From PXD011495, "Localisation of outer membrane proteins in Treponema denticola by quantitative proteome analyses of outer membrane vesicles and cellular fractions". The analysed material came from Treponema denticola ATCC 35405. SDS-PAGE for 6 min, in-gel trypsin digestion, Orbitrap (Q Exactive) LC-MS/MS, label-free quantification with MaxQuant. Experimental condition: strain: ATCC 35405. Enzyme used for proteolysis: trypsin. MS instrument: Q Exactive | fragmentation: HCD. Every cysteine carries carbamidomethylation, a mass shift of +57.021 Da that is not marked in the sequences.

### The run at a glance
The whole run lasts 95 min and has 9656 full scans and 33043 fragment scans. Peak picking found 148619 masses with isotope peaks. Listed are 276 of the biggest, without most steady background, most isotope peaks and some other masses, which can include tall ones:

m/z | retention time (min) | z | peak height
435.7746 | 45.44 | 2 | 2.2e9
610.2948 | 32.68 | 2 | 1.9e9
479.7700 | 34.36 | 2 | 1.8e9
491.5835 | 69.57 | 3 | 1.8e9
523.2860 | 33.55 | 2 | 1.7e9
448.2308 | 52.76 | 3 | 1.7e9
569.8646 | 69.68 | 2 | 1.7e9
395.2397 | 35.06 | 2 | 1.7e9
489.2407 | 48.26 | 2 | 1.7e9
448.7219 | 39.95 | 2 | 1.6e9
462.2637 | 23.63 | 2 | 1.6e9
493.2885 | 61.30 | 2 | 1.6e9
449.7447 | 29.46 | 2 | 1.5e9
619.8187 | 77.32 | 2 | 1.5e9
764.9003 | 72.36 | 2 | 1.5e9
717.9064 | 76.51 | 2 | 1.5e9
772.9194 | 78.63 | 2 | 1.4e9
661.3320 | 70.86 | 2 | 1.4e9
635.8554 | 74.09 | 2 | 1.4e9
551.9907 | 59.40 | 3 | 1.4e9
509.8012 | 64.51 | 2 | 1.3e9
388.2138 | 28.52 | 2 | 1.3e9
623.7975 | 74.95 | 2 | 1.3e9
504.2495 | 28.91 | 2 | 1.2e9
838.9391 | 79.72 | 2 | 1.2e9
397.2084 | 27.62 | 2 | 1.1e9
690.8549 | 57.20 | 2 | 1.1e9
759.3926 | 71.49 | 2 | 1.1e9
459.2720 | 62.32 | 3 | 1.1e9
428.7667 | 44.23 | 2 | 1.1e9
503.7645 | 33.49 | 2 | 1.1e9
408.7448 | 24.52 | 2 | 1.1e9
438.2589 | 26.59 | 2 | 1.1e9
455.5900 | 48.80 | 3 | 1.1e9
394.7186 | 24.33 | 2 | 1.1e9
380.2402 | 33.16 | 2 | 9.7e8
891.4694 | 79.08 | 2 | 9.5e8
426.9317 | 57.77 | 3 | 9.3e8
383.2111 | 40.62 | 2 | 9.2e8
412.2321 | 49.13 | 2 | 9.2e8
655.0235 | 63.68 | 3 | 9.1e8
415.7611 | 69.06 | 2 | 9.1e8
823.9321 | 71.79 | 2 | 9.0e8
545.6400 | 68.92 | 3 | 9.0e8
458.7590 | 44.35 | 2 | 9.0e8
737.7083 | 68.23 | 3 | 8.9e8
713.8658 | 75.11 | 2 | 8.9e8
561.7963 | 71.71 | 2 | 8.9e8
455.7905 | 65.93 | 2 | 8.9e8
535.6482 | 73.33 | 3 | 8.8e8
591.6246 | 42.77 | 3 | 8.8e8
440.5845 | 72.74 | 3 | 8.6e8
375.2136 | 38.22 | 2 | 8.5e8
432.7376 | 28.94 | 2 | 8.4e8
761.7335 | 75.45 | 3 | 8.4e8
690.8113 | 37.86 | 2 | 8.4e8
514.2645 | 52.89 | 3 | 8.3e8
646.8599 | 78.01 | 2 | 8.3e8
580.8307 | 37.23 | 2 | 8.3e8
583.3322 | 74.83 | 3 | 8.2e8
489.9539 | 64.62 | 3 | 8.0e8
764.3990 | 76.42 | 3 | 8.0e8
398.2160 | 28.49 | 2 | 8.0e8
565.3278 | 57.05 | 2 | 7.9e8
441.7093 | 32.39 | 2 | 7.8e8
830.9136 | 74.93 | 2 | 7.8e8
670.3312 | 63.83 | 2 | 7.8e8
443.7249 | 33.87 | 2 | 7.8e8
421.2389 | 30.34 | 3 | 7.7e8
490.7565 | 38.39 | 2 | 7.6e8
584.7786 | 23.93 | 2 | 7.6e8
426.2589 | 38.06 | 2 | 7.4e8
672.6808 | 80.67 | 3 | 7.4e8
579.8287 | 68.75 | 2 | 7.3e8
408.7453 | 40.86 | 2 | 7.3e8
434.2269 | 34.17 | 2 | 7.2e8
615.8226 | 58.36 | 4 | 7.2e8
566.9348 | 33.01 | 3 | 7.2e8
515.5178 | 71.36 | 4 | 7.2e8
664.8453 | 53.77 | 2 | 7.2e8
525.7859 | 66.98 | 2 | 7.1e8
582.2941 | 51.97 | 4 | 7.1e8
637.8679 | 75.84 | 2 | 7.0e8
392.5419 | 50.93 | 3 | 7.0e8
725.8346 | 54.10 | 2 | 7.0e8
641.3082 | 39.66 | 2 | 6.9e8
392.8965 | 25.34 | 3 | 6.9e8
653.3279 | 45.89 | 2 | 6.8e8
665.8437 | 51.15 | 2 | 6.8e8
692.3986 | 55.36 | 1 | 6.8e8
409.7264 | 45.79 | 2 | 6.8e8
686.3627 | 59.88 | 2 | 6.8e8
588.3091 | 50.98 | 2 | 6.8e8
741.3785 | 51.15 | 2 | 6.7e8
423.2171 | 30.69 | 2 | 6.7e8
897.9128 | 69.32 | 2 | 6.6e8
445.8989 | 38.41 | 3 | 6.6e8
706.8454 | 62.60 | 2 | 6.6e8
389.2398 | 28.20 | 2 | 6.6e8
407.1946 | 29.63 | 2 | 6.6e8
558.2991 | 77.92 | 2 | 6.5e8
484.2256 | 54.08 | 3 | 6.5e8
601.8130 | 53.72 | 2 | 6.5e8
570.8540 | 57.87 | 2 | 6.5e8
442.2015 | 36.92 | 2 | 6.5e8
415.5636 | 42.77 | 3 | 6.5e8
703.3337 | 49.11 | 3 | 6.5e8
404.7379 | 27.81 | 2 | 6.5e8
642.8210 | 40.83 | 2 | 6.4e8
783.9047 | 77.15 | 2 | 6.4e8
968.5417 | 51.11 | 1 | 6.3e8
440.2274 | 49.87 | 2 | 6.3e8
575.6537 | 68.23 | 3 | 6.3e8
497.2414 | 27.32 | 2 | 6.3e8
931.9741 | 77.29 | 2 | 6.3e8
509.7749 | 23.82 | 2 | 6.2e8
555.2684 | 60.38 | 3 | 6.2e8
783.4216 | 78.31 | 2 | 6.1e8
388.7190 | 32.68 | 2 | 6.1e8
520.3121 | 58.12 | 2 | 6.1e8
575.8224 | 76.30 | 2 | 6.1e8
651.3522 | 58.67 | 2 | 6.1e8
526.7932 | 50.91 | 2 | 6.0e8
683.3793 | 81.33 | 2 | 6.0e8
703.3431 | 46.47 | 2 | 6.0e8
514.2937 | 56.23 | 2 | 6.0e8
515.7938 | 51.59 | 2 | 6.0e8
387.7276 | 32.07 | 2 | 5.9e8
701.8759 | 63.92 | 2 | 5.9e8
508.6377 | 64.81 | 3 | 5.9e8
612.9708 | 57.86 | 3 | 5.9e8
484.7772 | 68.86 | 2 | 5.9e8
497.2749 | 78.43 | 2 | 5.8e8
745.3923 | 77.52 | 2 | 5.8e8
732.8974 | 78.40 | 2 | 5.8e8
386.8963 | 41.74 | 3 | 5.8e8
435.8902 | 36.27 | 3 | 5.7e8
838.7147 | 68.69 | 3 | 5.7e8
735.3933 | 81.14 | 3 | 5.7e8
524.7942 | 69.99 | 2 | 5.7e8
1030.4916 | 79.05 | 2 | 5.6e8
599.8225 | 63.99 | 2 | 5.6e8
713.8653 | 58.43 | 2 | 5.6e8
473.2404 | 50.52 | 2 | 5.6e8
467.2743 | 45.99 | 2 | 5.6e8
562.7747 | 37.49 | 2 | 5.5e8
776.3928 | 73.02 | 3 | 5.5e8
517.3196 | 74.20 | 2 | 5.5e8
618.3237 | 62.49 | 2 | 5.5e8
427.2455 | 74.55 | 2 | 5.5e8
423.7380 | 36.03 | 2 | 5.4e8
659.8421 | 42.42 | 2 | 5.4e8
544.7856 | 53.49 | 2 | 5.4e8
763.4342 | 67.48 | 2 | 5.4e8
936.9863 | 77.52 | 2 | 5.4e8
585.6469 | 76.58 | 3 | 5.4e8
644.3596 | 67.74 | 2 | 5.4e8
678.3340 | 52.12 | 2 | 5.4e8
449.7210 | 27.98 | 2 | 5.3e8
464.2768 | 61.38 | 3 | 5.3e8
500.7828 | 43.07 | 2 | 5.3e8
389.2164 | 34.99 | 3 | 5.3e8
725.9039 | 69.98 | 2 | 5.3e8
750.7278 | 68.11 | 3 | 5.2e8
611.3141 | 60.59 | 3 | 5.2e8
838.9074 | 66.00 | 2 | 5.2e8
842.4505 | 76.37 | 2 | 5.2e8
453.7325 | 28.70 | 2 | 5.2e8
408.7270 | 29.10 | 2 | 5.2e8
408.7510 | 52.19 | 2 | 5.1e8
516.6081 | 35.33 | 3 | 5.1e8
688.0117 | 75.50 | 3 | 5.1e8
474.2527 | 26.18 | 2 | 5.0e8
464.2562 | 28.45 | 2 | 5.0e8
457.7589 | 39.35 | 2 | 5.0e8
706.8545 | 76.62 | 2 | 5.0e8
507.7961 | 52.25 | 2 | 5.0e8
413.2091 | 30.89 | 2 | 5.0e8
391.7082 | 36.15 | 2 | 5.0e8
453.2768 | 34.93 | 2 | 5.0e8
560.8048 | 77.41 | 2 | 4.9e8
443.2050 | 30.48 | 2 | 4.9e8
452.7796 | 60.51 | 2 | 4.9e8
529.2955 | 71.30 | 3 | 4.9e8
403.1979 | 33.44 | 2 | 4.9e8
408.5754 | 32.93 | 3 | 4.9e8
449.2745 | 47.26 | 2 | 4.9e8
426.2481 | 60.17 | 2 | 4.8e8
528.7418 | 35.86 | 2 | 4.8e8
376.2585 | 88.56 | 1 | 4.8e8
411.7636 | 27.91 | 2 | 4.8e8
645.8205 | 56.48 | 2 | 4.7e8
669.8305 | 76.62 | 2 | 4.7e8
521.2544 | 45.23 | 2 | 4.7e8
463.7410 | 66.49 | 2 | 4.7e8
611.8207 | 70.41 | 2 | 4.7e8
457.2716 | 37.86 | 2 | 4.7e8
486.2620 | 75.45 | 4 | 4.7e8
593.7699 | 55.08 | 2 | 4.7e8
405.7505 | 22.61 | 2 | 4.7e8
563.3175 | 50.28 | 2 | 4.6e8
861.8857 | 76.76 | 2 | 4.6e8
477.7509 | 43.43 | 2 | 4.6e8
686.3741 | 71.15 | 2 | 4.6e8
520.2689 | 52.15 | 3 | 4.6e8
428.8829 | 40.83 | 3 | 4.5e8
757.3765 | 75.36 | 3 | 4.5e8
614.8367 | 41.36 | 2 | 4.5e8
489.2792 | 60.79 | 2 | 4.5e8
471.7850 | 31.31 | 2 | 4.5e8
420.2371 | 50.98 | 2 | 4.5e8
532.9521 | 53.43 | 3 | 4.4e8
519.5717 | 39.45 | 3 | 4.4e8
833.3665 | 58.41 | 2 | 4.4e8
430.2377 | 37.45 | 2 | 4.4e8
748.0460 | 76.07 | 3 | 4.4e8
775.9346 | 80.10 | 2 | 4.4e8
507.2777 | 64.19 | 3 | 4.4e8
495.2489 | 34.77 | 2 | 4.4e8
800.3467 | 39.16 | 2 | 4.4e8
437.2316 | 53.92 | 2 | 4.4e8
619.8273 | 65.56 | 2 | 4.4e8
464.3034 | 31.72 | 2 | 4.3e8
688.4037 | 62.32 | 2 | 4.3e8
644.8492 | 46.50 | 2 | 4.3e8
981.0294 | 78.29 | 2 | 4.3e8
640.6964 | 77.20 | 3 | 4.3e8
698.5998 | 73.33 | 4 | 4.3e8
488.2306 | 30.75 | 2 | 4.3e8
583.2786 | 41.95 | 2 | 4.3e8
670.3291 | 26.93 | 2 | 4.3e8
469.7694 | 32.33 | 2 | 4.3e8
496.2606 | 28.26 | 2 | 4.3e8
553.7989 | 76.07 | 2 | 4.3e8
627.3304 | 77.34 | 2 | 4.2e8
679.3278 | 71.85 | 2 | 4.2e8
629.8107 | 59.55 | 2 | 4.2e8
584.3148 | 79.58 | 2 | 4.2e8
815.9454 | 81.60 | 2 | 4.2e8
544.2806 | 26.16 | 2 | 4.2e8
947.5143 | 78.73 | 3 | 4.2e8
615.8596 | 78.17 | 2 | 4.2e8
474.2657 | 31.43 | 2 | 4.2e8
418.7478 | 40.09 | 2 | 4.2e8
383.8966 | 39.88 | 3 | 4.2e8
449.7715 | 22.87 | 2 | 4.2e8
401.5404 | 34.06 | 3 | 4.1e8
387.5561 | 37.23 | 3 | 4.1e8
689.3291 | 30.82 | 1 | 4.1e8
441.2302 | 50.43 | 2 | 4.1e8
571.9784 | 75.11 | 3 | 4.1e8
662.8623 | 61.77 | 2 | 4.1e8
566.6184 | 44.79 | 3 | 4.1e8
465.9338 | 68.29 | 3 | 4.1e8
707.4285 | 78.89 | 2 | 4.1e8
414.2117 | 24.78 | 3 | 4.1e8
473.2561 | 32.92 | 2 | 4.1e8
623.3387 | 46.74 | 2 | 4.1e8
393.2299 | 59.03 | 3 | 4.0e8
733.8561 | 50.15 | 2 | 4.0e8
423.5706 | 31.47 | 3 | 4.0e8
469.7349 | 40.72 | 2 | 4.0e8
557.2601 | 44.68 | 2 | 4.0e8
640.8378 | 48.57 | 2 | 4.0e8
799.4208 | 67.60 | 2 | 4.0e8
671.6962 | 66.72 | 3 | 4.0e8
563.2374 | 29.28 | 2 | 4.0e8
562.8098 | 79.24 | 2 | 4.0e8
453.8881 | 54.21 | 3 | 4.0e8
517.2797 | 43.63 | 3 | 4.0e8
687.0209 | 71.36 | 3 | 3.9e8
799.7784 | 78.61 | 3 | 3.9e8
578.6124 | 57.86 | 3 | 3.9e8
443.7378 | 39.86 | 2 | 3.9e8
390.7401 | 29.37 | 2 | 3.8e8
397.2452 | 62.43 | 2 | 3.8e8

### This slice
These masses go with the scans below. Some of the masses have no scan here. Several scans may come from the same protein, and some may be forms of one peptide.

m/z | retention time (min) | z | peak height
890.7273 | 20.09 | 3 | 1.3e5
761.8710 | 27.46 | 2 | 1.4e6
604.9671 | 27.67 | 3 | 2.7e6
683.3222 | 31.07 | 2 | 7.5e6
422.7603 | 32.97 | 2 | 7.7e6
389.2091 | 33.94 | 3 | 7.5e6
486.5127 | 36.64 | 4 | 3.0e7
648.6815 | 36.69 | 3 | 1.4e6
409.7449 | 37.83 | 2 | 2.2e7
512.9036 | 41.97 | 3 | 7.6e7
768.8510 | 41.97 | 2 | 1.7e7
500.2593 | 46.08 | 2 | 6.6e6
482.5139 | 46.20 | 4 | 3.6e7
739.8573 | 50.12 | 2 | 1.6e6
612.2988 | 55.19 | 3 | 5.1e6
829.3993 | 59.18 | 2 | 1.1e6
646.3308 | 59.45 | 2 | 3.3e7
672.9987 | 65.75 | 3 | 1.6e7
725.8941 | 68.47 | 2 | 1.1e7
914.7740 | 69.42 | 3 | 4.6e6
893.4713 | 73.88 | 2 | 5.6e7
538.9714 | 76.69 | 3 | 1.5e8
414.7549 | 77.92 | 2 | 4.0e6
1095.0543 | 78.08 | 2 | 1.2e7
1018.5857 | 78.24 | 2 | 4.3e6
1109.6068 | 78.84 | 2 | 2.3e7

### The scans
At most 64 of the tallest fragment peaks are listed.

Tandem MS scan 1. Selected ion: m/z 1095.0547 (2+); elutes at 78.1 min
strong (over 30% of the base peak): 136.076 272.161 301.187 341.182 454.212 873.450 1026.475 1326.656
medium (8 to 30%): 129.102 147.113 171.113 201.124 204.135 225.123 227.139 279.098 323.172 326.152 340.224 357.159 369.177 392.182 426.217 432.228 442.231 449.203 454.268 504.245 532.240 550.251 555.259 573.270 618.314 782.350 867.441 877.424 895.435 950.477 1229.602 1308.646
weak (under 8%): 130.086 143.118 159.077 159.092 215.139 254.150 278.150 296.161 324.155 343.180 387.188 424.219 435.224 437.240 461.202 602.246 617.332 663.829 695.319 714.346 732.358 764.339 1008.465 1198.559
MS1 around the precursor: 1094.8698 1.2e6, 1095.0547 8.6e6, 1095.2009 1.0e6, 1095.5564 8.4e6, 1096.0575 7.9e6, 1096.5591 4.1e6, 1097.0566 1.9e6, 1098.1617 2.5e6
Candidates:
* TGLYDISLPPMQPGSSIMPGK, near certain
Ion assignments:
* 147.113 = y1
* 204.135 = y2
* 301.187 = y3
* 432.228 = y4
* 873.450 = y9
* 1229.602 = y12
* 1326.656 = y13
* 663.829 = y13++
* 159.077 = b2
* 272.161 = b3
* 435.224 = b4
* 550.251 = b5
* 129.102 = y1-H2O
* 130.086 = y1-NH3
* 1308.646 = y13-H2O
* 950.477 = y18-H2O++
* 254.150 = b3-H2O
* 532.240 = b5-H2O
* 732.358 = b7-H2O
* 143.118 = internal GL-CO
* 171.113 = internal GL
* 201.124 = internal IS
* 279.098 = internal YD
* 326.152 = internal PPM
* 357.159 = internal PMQ
* 392.182 = internal LYD
* 442.231 = internal PGSSI
* 449.203 = internal GLYD
* 454.212 = internal PPMQ
* 573.270 = internal PGSSIM
* 136.076 = immonium Y

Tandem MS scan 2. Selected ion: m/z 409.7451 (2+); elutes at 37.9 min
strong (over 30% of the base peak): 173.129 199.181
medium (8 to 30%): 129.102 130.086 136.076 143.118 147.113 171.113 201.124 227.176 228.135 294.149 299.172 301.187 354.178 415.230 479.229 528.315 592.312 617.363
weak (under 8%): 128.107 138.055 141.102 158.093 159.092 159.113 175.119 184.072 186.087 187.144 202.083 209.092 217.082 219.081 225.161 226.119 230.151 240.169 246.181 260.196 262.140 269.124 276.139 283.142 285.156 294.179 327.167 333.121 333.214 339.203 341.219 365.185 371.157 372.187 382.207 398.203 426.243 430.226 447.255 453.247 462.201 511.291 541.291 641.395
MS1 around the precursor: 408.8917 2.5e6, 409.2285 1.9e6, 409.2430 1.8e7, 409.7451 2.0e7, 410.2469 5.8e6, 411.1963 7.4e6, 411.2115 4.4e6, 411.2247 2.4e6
Candidates:
* LLINAM[+15.9949]K, near certain
Ion assignments:
* 147.113 = y1
* 294.149 = y2
* 365.185 = y3
* 479.229 = y4
* 592.312 = y5
* 227.176 = b2
* 129.102 = y1-H2O
* 130.086 = y1-NH3
* 230.151 = y2-CH4SO
* 276.139 = y2-H2O
* 301.187 = y3-CH4SO
* 415.230 = y4-CH4SO
* 462.201 = y4-NH3
* 528.315 = y5-CH4SO
* 641.395 = y6-CH4SO
* 199.181 = a2
* 299.172 = internal INA
* 333.121 = internal NAM[+15.9949]
* 341.219 = internal LIN

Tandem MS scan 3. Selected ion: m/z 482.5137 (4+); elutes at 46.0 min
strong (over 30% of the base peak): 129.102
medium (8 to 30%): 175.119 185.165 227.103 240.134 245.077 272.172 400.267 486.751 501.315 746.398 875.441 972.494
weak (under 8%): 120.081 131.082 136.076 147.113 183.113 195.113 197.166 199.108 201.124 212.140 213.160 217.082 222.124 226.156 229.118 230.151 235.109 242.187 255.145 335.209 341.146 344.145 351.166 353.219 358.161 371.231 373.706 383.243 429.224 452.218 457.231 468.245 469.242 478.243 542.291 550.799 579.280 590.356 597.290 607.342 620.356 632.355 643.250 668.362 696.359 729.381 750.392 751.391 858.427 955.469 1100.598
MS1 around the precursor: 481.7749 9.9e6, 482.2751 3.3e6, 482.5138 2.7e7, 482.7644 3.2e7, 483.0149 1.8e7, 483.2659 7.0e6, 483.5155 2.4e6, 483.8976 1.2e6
Candidates:
* EKLDEVLKPENMTKPR, near certain
Ion assignments:
* 175.119 = y1
* 272.172 = y2
* 400.267 = y3
* 501.315 = y4
* 632.355 = y5
* 746.398 = y6
* 373.706 = y6++
* 875.441 = y7
* 972.494 = y8
* 486.751 = y8++
* 1100.598 = y9
* 550.799 = y9++
* 607.342 = y10++
* 371.231 = b3
* 255.145 = y2-NH3
* 383.243 = y3-NH3
* 955.469 = y8-NH3
* 478.243 = y8-NH3++
* 542.291 = y9-NH3++
* 240.134 = b2-H2O
* 353.219 = b3-H2O
* 468.245 = b4-H2O
* 597.290 = b5-H2O
* 696.359 = b6-H2O
* 230.151 = a2
* 185.165 = internal VL-CO
* 199.108 = internal PE-CO
* 201.124 = internal LD-CO
* 213.160 = internal VL
* 217.082 = internal DE-CO
* 226.156 = internal KP
* 227.103 = internal PE
* 229.118 = internal LD
* 242.187 = internal KL
* 245.077 = internal DE
* 341.146 = internal PEN
* 344.145 = internal DEV
* 358.161 = internal LDE
* 457.231 = internal LDEV
* 469.242 = internal KPEN

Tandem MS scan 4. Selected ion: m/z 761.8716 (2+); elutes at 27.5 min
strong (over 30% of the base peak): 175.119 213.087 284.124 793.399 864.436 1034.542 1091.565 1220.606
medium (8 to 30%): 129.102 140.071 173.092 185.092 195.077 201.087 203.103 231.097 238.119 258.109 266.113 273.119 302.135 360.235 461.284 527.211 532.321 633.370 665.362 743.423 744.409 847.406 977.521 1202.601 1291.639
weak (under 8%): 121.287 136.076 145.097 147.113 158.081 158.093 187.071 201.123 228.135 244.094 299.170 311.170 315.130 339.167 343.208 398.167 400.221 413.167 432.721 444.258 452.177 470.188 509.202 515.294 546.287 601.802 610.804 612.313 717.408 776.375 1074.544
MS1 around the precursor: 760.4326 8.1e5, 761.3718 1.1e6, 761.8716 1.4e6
Candidates:
* ETAEGGLACTATGKR as its M+1 isotope, near certain
Ion assignments:
* 175.119 = y1
* 360.235 = y3
* 461.284 = y4
* 532.321 = y5
* 633.370 = y6
* 793.399 = y7
* 864.436 = y8
* 432.721 = y8++
* 977.521 = y9
* 1034.542 = y10
* 1091.565 = y11
* 546.287 = y11++
* 1220.606 = y12
* 610.804 = y12++
* 1291.639 = y13
* 231.097 = b2
* 302.135 = b3
* 158.093 = y1-NH3
* 343.208 = y3-NH3
* 444.258 = y4-NH3
* 515.294 = y5-NH3
* 776.375 = y7-NH3
* 847.406 = y8-NH3
* 1074.544 = y11-NH3
* 1202.601 = y12-H2O
* 601.802 = y12-H2O++
* 213.087 = b2-H2O
* 284.124 = b3-H2O
* 413.167 = b4-H2O
* 470.188 = b5-H2O
* 527.211 = b6-H2O
* 203.103 = a2
* 145.097 = internal TA-CO
* 173.092 = internal TA
* 187.071 = internal EG
* 201.087 = internal AE
* 228.135 = internal GGL
* 244.094 = internal EGG
* 258.109 = internal AEG
* 299.170 = internal GGLA
* 315.130 = internal AEGG

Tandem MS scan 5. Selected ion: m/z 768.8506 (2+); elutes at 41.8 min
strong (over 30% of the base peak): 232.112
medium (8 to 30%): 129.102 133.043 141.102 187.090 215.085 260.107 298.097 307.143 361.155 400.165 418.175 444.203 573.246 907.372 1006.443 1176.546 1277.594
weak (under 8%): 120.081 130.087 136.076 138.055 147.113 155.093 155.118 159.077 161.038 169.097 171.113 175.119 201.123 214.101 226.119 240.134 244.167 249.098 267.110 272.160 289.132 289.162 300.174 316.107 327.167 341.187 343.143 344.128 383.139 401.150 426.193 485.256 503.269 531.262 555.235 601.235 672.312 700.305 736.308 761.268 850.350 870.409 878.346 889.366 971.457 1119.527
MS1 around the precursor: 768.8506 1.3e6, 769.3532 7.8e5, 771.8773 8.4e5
Candidates:
* CVTGIVGNYEHCK, near certain
Ion assignments:
* 147.113 = y1
* 307.143 = y2
* 444.203 = y3
* 573.246 = y4
* 736.308 = y5
* 850.350 = y6
* 907.372 = y7
* 1006.443 = y8
* 1119.527 = y9
* 1176.546 = y10
* 1277.594 = y11
* 260.107 = b2
* 361.155 = b3
* 418.175 = b4
* 531.262 = b5
* 129.102 = y1-H2O
* 130.087 = y1-NH3
* 289.132 = y2-H2O
* 426.193 = y3-H2O
* 555.235 = y4-H2O
* 889.366 = y7-H2O
* 343.143 = b3-H2O
* 400.165 = b4-H2O
* 133.043 = a1
* 232.112 = a2
* 503.269 = a5
* 159.077 = internal TG
* 171.113 = internal GI
* 201.123 = internal VT
* 249.098 = internal EH-H2O
* 267.110 = internal EH
* 272.160 = internal TGI
* 298.097 = internal HC
* 136.076 = immonium Y

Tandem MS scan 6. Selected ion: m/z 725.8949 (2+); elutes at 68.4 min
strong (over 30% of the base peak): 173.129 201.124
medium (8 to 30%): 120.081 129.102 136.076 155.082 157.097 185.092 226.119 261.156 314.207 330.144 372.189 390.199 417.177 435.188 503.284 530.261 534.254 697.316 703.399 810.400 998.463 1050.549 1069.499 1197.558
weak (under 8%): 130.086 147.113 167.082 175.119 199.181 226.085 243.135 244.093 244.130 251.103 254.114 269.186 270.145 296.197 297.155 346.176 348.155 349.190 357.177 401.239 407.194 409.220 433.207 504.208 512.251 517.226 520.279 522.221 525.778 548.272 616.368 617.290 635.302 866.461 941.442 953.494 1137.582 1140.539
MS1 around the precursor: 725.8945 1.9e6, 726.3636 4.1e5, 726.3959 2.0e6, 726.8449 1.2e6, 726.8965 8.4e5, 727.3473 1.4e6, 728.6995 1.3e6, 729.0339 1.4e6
Candidates:
* SLISPSYSIIENK, near certain
Ion assignments:
* 147.113 = y1
* 261.156 = y2
* 390.199 = y3
* 503.284 = y4
* 616.368 = y5
* 703.399 = y6
* 866.461 = y7
* 953.494 = y8
* 1050.549 = y9
* 525.778 = y9++
* 1137.582 = y10
* 201.124 = b2
* 314.207 = b3
* 401.239 = b4
* 129.102 = y1-H2O
* 130.086 = y1-NH3
* 244.130 = y2-NH3
* 372.189 = y3-H2O
* 296.197 = b3-H2O
* 173.129 = a2
* 157.097 = internal SP-CO
* 167.082 = internal SP-H2O
* 185.092 = internal SP
* 226.085 = internal EN-H2O
* 243.135 = internal IE
* 244.093 = internal EN
* 251.103 = internal SY
* 330.144 = internal PSY-H2O
* 348.155 = internal PSY
* 357.177 = internal IEN
* 435.188 = internal SPSY
* 548.272 = internal PSYSI
* 136.076 = immonium Y

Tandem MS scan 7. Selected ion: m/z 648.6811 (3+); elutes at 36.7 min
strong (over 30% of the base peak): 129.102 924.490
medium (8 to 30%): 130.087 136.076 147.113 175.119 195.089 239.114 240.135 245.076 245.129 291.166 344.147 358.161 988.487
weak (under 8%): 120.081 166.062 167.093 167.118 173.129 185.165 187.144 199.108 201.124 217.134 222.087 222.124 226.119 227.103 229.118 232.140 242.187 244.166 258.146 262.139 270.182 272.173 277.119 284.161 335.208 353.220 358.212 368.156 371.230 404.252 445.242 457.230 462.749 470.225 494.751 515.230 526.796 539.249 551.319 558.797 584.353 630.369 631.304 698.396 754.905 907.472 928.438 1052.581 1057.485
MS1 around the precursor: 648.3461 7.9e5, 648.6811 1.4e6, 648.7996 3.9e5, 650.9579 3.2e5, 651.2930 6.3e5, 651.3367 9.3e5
Candidates:
* EKLDEVLKPENM[+15.9949]TKPR as its M+1 isotope, very likely
Ion assignments:
* 175.119 = y1
* 272.173 = y2
* 988.487 = y8
* 494.751 = y8++
* 558.797 = y9++
* 258.146 = b2
* 371.230 = b3
* 584.353 = y5-CH4SO
* 698.396 = y6-CH4SO
* 924.490 = y8-CH4SO
* 462.749 = y8-CH4SO++
* 1052.581 = y9-CH4SO
* 526.796 = y9-CH4SO++
* 240.135 = b2-H2O
* 353.220 = b3-H2O

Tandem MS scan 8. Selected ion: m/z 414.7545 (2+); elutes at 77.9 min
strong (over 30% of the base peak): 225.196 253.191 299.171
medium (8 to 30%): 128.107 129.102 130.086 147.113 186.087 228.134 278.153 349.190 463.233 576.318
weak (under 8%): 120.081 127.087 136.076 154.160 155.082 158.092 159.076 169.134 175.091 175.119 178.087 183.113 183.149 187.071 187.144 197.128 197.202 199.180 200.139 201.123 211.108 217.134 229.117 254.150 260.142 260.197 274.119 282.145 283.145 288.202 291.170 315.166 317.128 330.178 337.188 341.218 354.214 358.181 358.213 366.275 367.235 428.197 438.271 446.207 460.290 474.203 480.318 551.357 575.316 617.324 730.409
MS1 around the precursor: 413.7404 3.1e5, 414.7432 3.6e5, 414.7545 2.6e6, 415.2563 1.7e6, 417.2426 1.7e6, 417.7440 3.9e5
Candidates:
* [+26.0157]-LLINAMK, very likely
Ion assignments:
* 147.113 = y1
* 278.153 = y2
* 349.190 = y3
* 463.233 = y4
* 576.318 = y5
* 253.191 = b2
* 366.275 = b3
* 480.318 = b4
* 551.357 = b5
* 129.102 = y1-H2O
* 130.086 = y1-NH3
* 260.142 = y2-H2O
* 446.207 = y4-NH3
* 225.196 = a2
* 158.092 = internal NA-CO
* 186.087 = internal NA
* 200.139 = internal IN-CO
* 228.134 = internal IN
* 299.171 = internal INA
* 317.128 = internal NAM
* 341.218 = internal LIN

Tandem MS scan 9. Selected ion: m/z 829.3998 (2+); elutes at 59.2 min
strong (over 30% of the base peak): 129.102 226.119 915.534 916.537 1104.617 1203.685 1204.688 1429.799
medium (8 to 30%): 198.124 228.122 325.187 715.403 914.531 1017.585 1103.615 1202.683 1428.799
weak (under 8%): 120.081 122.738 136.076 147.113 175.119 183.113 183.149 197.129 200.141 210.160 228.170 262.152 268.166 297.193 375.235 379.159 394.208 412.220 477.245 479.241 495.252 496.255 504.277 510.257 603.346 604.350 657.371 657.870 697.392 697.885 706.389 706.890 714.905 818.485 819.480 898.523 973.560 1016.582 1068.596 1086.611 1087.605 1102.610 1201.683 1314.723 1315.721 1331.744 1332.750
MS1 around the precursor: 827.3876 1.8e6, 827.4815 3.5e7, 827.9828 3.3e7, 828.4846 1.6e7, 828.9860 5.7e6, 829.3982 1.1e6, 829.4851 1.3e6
Candidates:
* ITAVFCADNGVYAEK, toss-up
Ion assignments:
* 147.113 = y1
* 510.257 = y4
* 129.102 = y1-H2O
* 197.129 = b2-H2O
* 268.166 = b3-H2O
* 120.081 = immonium F
* 136.076 = immonium Y

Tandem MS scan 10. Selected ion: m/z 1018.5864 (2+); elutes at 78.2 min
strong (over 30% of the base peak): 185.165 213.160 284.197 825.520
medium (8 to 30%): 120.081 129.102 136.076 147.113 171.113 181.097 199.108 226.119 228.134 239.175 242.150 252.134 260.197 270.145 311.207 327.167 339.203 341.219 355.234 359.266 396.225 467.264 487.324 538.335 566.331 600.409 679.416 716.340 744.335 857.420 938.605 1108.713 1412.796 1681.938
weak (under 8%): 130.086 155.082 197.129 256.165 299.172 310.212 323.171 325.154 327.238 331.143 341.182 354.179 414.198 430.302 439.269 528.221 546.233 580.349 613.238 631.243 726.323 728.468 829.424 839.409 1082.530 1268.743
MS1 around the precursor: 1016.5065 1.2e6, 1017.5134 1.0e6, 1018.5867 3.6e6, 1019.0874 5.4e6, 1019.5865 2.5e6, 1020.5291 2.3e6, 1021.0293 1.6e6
Candidates:
* IVAAPTAGSCGILPGAIGAVLK, near certain
Ion assignments:
* 147.113 = y1
* 260.197 = y2
* 359.266 = y3
* 430.302 = y4
* 487.324 = y5
* 600.409 = y6
* 728.468 = y8
* 825.520 = y9
* 938.605 = y10
* 1108.713 = y12
* 1268.743 = y13
* 1412.796 = y15
* 1681.938 = y18
* 213.160 = b2
* 284.197 = b3
* 355.234 = b4
* 129.102 = y1-H2O
* 130.086 = y1-NH3
* 185.165 = a2
* 327.238 = a4
* 155.082 = internal PG
* 171.113 = internal VA
* 181.097 = internal PT-H2O
* 199.108 = internal PT
* 226.119 = internal PGA
* 228.134 = internal GAV
* 242.150 = internal VAA
* 252.134 = internal APT-H2O
* 270.145 = internal APT
* 299.172 = internal GAIG
* 327.167 = internal PTAG
* 331.143 = internal CGI
* 339.203 = internal VAAP
* 341.182 = internal AAPT
* 341.219 = internal IGAV
* 396.225 = internal PGAIG
* 414.198 = internal PTAGS
* 467.264 = internal PGAIGA

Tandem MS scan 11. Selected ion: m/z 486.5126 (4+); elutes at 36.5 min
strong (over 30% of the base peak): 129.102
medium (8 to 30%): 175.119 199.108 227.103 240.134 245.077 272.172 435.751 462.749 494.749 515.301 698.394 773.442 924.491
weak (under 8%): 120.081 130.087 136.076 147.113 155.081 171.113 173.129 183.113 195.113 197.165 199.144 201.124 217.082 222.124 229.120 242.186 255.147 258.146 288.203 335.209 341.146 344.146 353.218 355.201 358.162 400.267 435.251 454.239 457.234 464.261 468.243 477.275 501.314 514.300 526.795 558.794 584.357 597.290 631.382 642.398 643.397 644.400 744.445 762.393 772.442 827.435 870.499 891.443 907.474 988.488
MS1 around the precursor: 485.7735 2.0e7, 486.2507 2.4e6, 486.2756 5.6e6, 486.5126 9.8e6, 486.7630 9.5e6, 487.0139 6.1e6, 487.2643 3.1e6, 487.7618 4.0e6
Relative to scan 3, the neutral mass is about 16.00 Da heavier. Shared peaks include that scan's y1, y2, y3 and y4. Moved by the same mass, divided by the ion's charge: that scan's y6 to 762.393, y7 to 891.443, y8 to 988.488, y8++ to 494.749, y9++ to 558.794.
Candidates:
* EKLDEVLKPENM[+15.9949]TKPR, near certain
Ion assignments:
* 175.119 = y1
* 272.172 = y2
* 400.267 = y3
* 501.314 = y4
* 762.393 = y6
* 891.443 = y7
* 988.488 = y8
* 494.749 = y8++
* 558.794 = y9++
* 258.146 = b2
* 255.147 = y2-NH3
* 698.394 = y6-CH4SO
* 827.435 = y7-CH4SO
* 924.491 = y8-CH4SO
* 462.749 = y8-CH4SO++
* 526.795 = y9-CH4SO++
* 240.134 = b2-H2O
* 353.218 = b3-H2O
* 468.243 = b4-H2O
* 597.290 = b5-H2O
* 341.146 = internal PEN
* 344.146 = internal DEV
* 358.162 = internal LDE

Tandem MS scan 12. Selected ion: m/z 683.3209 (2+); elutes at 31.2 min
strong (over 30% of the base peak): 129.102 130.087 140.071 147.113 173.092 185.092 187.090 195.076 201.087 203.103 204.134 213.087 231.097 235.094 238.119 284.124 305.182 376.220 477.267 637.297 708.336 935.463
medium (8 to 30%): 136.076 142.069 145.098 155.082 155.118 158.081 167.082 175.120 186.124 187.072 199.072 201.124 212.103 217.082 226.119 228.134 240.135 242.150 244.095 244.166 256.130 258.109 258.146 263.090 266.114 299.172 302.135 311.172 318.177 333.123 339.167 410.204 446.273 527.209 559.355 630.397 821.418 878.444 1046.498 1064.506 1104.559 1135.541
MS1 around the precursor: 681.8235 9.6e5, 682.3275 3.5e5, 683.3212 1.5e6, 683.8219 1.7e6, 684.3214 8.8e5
Candidates:
* ETAEGGLACTATGK, near certain
Ion assignments:
* 147.113 = y1
* 204.134 = y2
* 305.182 = y3
* 376.220 = y4
* 477.267 = y5
* 637.297 = y6
* 708.336 = y7
* 821.418 = y8
* 878.444 = y9
* 935.463 = y10
* 1064.506 = y11
* 1135.541 = y12
* 231.097 = b2
* 302.135 = b3
* 129.102 = y1-H2O
* 130.087 = y1-NH3
* 186.124 = y2-H2O
* 1046.498 = y11-H2O
* 213.087 = b2-H2O
* 284.124 = b3-H2O
* 527.209 = b6-H2O
* 203.103 = a2
* 145.098 = internal TA-CO
* 155.082 = internal TA-H2O
* 173.092 = internal TA
* 187.072 = internal EG
* 201.087 = internal AE
* 228.134 = internal GGL
* 242.150 = internal GLA
* 244.095 = internal EGG
* 258.109 = internal AEG
* 299.172 = internal GGLA
* 333.123 = internal ACT

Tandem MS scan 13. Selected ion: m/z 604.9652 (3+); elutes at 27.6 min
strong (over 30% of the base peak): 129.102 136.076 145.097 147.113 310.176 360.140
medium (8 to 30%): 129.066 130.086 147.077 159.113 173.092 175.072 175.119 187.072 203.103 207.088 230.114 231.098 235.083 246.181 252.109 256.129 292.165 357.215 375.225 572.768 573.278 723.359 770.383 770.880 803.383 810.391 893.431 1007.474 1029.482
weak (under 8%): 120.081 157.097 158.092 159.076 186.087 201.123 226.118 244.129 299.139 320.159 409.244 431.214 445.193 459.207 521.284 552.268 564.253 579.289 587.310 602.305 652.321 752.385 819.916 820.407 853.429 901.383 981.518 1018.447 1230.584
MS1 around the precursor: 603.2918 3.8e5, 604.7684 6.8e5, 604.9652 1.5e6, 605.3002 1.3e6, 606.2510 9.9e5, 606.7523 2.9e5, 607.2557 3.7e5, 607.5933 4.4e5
Candidates:
* TAGVYYKPEPCRNEK as its M+1 isotope, very likely
Ion assignments:
* 147.113 = y1
* 803.383 = y6
* 1029.482 = y8
* 579.289 = y9++
* 820.407 = y13++
* 173.092 = b2
* 230.114 = b3
* 129.102 = y1-H2O
* 130.086 = y1-NH3
* 145.097 = a2
* 320.159 = internal GVY
* 136.076 = immonium Y

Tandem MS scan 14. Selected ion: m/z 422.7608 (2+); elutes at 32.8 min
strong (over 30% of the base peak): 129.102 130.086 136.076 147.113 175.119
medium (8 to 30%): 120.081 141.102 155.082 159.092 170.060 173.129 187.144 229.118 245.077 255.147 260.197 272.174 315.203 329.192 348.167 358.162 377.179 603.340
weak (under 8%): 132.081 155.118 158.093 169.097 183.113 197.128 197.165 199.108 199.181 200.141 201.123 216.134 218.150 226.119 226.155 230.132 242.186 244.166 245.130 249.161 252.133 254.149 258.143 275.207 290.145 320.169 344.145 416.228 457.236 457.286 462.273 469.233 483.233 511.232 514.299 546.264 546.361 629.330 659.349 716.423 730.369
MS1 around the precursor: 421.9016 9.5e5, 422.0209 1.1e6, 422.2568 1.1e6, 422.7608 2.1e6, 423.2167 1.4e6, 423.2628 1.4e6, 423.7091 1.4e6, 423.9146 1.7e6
Candidates:
* KLDEVLK, toss-up
* KLVDEIK, long shot
Different peptides fit this precursor.
Ion assignments (first sequence):
* 147.113 = y1
* 260.197 = y2
* 603.340 = y5
* 716.423 = y6
* 242.186 = b2
* 129.102 = y1-H2O
* 130.086 = y1-NH3
* 469.233 = b4-NH3

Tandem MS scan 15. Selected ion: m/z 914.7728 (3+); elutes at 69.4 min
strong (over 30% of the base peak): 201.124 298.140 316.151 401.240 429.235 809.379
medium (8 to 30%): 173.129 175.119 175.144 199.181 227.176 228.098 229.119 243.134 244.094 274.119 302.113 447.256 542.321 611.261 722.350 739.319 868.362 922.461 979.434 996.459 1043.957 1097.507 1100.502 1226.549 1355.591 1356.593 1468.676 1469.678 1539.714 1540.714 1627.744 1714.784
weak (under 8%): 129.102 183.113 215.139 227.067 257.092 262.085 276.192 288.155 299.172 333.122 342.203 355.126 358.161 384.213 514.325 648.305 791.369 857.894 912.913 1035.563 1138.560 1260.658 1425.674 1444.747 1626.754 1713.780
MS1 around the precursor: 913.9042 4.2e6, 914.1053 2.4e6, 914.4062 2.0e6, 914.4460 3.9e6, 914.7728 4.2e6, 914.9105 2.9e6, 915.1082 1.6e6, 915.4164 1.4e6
Candidates:
* ISDIILEDQ[+0.9840]SSALEETKEQCFER as its M+1 isotope, toss-up
* ISDIILEDQSSALEETKEQCFER as its M+2 isotope, toss-up
The 1 Da shift has two readings: isotope or deamidation.
Ion assignments (first sequence):
* 175.119 = y1
* 611.261 = y4
* 739.319 = y5
* 868.362 = y6
* 996.459 = y7
* 1097.507 = y8
* 1226.549 = y9
* 1355.591 = y10
* 1468.676 = y11
* 1539.714 = y12
* 1626.754 = y13
* 1713.780 = y14
* 979.434 = y16++
* 1043.957 = y17++
* 201.124 = b2
* 316.151 = b3
* 429.235 = b4
* 542.321 = b5
* 912.913 = y15-H2O++
* 183.113 = b2-H2O
* 298.140 = b3-H2O
* 173.129 = a2
* 288.155 = a3
* 401.240 = a4
* 514.325 = a5
* 199.181 = internal II-CO
* 215.139 = internal LE-CO
* 227.176 = internal II
* 229.119 = internal DI
* 243.134 = internal LE
* 342.203 = internal DII
* 358.161 = internal LED
* 1356.593 = y10 13C
* 1469.678 = y11 13C
* 1540.714 = y12 13C
* 1627.744 = y13 13C
* 1714.784 = y14 13C

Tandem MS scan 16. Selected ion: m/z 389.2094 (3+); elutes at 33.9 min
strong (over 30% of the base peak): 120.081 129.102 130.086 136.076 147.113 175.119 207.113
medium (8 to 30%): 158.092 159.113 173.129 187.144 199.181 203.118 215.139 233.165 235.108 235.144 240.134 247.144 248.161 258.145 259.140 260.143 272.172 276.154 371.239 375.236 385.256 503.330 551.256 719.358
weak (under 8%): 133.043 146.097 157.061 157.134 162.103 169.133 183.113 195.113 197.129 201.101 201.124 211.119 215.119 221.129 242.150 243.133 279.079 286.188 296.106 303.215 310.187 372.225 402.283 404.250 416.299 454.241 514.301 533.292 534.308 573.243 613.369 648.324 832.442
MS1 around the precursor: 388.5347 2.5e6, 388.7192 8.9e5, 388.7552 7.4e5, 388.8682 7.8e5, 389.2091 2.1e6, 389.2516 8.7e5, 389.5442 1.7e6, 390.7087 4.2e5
Candidates:
* VSFIADEKEK, near certain
Ion assignments:
* 147.113 = y1
* 276.154 = y2
* 404.250 = y3
* 533.292 = y4
* 648.324 = y5
* 719.358 = y6
* 832.442 = y7
* 129.102 = y1-H2O
* 130.086 = y1-NH3
* 258.145 = y2-H2O
* 159.113 = a2
* 120.081 = immonium F

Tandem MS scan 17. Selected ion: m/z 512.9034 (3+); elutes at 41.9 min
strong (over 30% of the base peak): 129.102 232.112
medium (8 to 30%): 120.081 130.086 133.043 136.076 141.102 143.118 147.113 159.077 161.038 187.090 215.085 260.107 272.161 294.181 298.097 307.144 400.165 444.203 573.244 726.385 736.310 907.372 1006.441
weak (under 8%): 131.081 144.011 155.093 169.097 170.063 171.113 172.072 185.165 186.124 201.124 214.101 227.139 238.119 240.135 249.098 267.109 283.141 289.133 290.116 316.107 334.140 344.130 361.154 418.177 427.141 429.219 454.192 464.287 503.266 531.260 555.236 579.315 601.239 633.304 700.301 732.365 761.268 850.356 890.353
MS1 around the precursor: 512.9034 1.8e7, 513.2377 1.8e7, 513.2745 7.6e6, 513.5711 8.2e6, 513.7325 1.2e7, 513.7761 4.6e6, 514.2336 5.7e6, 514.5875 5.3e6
The same neutral mass as scan 5, in a different charge state and at about the same time. Shared peaks include scan 5's y1, y2, y3, y4, y5, y6, y7 and y8.
Candidates:
* CVTGIVGNYEHCK, near certain
Ion assignments:
* 147.113 = y1
* 307.144 = y2
* 444.203 = y3
* 573.244 = y4
* 736.310 = y5
* 850.356 = y6
* 907.372 = y7
* 454.192 = y7++
* 1006.441 = y8
* 260.107 = b2
* 361.154 = b3
* 418.177 = b4
* 531.260 = b5
* 129.102 = y1-H2O
* 130.086 = y1-NH3
* 289.133 = y2-H2O
* 290.116 = y2-NH3
* 555.236 = y4-H2O
* 890.353 = y7-NH3
* 400.165 = b4-H2O
* 133.043 = a1
* 232.112 = a2
* 503.266 = a5
* 131.081 = internal TG-CO
* 143.118 = internal GI-CO
* 159.077 = internal TG
* 171.113 = internal GI
* 172.072 = internal GN
* 201.124 = internal VT
* 249.098 = internal EH-H2O
* 267.109 = internal EH
* 272.161 = internal TGI
* 298.097 = internal HC
* 427.141 = internal EHC
* 136.076 = immonium Y

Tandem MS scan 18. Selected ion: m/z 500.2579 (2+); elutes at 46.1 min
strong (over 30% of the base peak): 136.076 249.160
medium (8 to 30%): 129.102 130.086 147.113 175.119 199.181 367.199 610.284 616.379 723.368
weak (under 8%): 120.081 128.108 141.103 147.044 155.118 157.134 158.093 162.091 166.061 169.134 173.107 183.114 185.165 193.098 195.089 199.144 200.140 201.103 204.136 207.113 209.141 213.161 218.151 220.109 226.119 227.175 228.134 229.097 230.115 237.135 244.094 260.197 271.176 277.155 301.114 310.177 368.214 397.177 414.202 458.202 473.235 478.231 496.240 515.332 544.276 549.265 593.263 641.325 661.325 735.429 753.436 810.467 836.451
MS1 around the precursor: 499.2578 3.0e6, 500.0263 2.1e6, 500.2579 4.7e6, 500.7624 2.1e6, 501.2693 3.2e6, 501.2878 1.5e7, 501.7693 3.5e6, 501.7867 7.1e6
Candidates:
* YLLNEGYK, very likely
Ion assignments:
* 147.113 = y1
* 310.177 = y2
* 367.199 = y3
* 496.240 = y4
* 610.284 = y5
* 723.368 = y6
* 836.451 = y7
* 277.155 = b2
* 129.102 = y1-H2O
* 130.086 = y1-NH3
* 478.231 = y4-H2O
* 593.263 = y5-NH3
* 249.160 = a2
* 199.181 = internal LL-CO
* 200.140 = internal LN-CO
* 227.175 = internal LL
* 228.134 = internal LN
* 244.094 = internal NE
* 301.114 = internal NEG
* 414.202 = internal LNEG
* 136.076 = immonium Y

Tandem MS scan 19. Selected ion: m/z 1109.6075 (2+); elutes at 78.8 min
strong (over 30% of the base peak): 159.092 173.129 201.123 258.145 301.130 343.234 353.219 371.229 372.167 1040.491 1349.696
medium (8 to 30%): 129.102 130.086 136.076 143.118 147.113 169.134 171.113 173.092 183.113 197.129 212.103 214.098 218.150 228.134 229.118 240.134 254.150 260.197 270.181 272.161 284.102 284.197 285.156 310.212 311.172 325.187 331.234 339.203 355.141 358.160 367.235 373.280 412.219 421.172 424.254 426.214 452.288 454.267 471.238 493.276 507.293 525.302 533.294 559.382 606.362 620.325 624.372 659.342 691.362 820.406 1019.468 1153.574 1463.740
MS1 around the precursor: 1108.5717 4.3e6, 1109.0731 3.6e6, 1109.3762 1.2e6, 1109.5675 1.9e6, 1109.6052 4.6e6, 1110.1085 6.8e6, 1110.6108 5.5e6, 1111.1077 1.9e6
Candidates:
* SIGLVTALNPVIGYEASSDIAK, near certain
Ion assignments:
* 147.113 = y1
* 218.150 = y2
* 331.234 = y3
* 533.294 = y5
* 620.325 = y6
* 691.362 = y7
* 820.406 = y8
* 1040.491 = y10
* 1153.574 = y11
* 1349.696 = y13
* 1463.740 = y14
* 201.123 = b2
* 258.145 = b3
* 371.229 = b4
* 129.102 = y1-H2O
* 130.086 = y1-NH3
* 183.113 = b2-H2O
* 240.134 = b3-H2O
* 353.219 = b4-H2O
* 452.288 = b5-H2O
* 624.372 = b7-H2O
* 173.129 = a2
* 343.234 = a4
* 143.118 = internal IG-CO
* 169.134 = internal PV-CO
* 171.113 = internal IG
* 173.092 = internal TA
* 197.129 = internal PV
* 212.103 = internal NP
* 228.134 = internal LN
* 229.118 = internal DI
* 254.150 = internal VTA-H2O
* 270.181 = internal GLV
* 272.161 = internal VTA
* 284.197 = internal IGL
* 310.212 = internal PVI
* 311.172 = internal NPV
* 325.187 = internal LNP
* 367.235 = internal PVIG
* 421.172 = internal GYEA
* 424.254 = internal LNPV
* 659.342 = internal PVIGYE
* 136.076 = immonium Y

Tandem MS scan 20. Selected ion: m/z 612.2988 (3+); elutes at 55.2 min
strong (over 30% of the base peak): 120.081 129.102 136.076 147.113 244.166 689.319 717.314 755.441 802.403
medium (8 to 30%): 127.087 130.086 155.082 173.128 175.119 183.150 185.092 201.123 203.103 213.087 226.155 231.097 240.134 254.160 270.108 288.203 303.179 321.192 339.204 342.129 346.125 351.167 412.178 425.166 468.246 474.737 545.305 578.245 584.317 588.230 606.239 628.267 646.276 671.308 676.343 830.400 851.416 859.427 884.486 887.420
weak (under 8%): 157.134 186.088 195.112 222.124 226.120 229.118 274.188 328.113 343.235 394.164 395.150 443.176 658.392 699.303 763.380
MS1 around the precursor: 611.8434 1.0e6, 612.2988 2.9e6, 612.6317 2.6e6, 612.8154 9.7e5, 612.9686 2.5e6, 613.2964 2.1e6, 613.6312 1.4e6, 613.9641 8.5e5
Candidates: unidentified

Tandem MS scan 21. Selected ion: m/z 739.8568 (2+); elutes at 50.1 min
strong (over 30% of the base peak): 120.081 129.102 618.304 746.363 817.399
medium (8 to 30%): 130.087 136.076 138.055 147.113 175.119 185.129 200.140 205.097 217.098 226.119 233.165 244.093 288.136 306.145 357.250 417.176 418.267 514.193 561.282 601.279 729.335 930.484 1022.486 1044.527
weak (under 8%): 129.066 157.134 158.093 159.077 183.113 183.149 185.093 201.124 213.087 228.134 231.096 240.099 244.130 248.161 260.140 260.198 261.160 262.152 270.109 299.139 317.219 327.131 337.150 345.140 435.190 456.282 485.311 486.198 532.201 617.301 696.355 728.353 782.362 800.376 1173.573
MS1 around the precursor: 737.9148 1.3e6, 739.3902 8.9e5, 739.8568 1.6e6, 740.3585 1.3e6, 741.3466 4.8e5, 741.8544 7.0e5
Candidates:
* FGTENIAQGPAMSR, near certain
Ion assignments:
* 175.119 = y1
* 262.152 = y2
* 561.282 = y5
* 618.304 = y6
* 746.363 = y7
* 817.399 = y8
* 930.484 = y9
* 1044.527 = y10
* 1173.573 = y11
* 205.097 = b2
* 306.145 = b3
* 435.190 = b4
* 158.093 = y1-NH3
* 601.279 = y6-NH3
* 728.353 = y7-H2O
* 729.335 = y7-NH3
* 800.376 = y8-NH3
* 288.136 = b3-H2O
* 417.176 = b4-H2O
* 532.201 = b5-NH3
* 157.134 = internal IA-CO
* 159.077 = internal GT
* 185.129 = internal IA
* 200.140 = internal NI-CO
* 213.087 = internal TE-H2O
* 226.119 = internal GPA
* 228.134 = internal NI
* 231.096 = internal TE
* 244.093 = internal EN
* 327.131 = internal TEN-H2O
* 345.140 = internal TEN
* 120.081 = immonium F

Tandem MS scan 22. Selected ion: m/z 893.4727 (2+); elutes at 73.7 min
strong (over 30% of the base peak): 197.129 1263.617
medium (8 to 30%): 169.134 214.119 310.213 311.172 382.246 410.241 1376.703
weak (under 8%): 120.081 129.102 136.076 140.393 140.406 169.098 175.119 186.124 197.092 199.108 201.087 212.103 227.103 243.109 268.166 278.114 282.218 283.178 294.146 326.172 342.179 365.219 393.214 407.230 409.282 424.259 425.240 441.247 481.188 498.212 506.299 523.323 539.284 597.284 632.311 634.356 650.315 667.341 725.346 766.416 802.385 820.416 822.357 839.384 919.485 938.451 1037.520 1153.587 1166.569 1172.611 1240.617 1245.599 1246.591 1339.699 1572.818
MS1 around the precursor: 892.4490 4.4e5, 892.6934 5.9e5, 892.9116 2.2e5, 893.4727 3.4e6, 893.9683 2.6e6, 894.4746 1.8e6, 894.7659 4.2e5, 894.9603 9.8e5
Candidates:
* VNPVIPEVVNQVCYR, near certain
Ion assignments:
* 175.119 = y1
* 498.212 = y3
* 597.284 = y4
* 725.346 = y5
* 839.384 = y6
* 938.451 = y7
* 1037.520 = y8
* 1166.569 = y9
* 1263.617 = y10
* 632.311 = y10++
* 1376.703 = y11
* 1572.818 = y13
* 214.119 = b2
* 311.172 = b3
* 410.241 = b4
* 523.323 = b5
* 481.188 = y3-NH3
* 822.357 = y6-NH3
* 1245.599 = y10-H2O
* 1246.591 = y10-NH3
* 197.092 = b2-NH3
* 294.146 = b3-NH3
* 393.214 = b4-NH3
* 506.299 = b5-NH3
* 186.124 = a2
* 283.178 = a3
* 382.246 = a4
* 169.134 = internal PV-CO
* 197.129 = internal PV
* 199.108 = internal PE-CO
* 212.103 = internal NP
* 227.103 = internal PE
* 243.109 = internal NQ
* 310.213 = internal PVI
* 326.172 = internal PEV
* 342.179 = internal VNQ
* 424.259 = internal NPVI
* 425.240 = internal PEVV
* 441.247 = internal VVNQ
* 539.284 = internal PEVVN
* 667.341 = internal PEVVNQ
* 136.076 = immonium Y
Likely also present: AVYNVSSFVGESVSSVR (2+), giving y6 634.356, y8 820.416, y9 919.485, y11 1153.587, y12 1240.617

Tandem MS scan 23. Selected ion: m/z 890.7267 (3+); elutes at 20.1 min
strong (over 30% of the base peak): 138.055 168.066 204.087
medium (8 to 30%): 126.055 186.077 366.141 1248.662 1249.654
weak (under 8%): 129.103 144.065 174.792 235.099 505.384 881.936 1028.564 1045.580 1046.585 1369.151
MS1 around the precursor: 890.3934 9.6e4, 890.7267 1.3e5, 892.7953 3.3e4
Candidates: unknown

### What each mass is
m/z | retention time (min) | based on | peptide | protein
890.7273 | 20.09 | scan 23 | no label | -
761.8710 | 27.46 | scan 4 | ETAEGGLACTATGKR as its M+1 isotope | sdhA
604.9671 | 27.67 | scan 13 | TAGVYYKPEPCRNEK as its M+1 isotope | Uncharacterized protein (Q73NY6)
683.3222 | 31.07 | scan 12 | ETAEGGLACTATGK | sdhA
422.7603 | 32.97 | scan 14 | KLDEVLK (uncertain) | Aspartate ammonia-lyase, putative (Q73L72), if the peptide is right
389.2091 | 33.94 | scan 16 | VSFIADEKEK | Uncharacterized protein (Q73NY6)
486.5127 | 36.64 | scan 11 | EKLDEVLKPENM[+15.9949]TKPR | Aspartate ammonia-lyase, putative (Q73L72)
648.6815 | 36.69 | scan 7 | EKLDEVLKPENM[+15.9949]TKPR as its M+1 isotope | Aspartate ammonia-lyase, putative (Q73L72)
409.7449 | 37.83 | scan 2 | LLINAM[+15.9949]K | Aspartate ammonia-lyase, putative (Q73L72)
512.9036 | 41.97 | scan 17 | CVTGIVGNYEHCK | Aspartate ammonia-lyase, putative (Q73L72)
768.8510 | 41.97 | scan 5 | CVTGIVGNYEHCK | Aspartate ammonia-lyase, putative (Q73L72)
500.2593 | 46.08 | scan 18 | YLLNEGYK | Uncharacterized protein (Q73NY6)
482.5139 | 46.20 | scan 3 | EKLDEVLKPENMTKPR | Aspartate ammonia-lyase, putative (Q73L72)
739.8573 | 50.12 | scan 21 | FGTENIAQGPAMSR | cobT
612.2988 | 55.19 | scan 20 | no label | -
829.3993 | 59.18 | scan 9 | ITAVFCADNGVYAEK (uncertain) | cobT, if the peptide is right
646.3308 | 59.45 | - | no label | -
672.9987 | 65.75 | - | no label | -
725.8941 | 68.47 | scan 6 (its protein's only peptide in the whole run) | SLISPSYSIIENK | DUF1007 domain-containing protein (Q73RH3) (rests on one peptide)
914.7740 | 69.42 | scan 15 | ISDIILEDQ[+0.9840]SSALEETKEQCFER as its M+1 isotope (uncertain) | sdhA
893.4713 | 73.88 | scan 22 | VNPVIPEVVNQVCYR | Aspartate ammonia-lyase, putative (Q73L72)
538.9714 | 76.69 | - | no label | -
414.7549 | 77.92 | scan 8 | [+26.0157]-LLINAMK | Aspartate ammonia-lyase, putative (Q73L72)
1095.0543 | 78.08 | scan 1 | TGLYDISLPPMQPGSSIMPGK | Aspartate ammonia-lyase, putative (Q73L72)
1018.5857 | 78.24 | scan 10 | IVAAPTAGSCGILPGAIGAVLK | sdhA
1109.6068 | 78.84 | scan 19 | SIGLVTALNPVIGYEASSDIAK | Aspartate ammonia-lyase, putative (Q73L72)

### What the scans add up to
- Scans 1, 2, 3, 5, 7, 8, 11, 17, 19 and 22: 6 peptides of Aspartate ammonia-lyase, putative (TDE_1993, Q73L72). These scans cover residues 302-337, 373-379, 385-397, 403-424 and 446-461 of its 463 residues. Scan 14 may belong here too.
- Scans 4, 10, 12 and 15: 4 peptides of L-serine dehydratase (sdhA, Q73MK2). These scans cover residues 23-45, 114-135 and 272-286 of its 296 residues.
- Scans 13, 16 and 18: 3 peptides of Uncharacterized protein (TDE_1014, Q73NY6). These scans cover residues 130-154 and 174-181 of its 365 residues.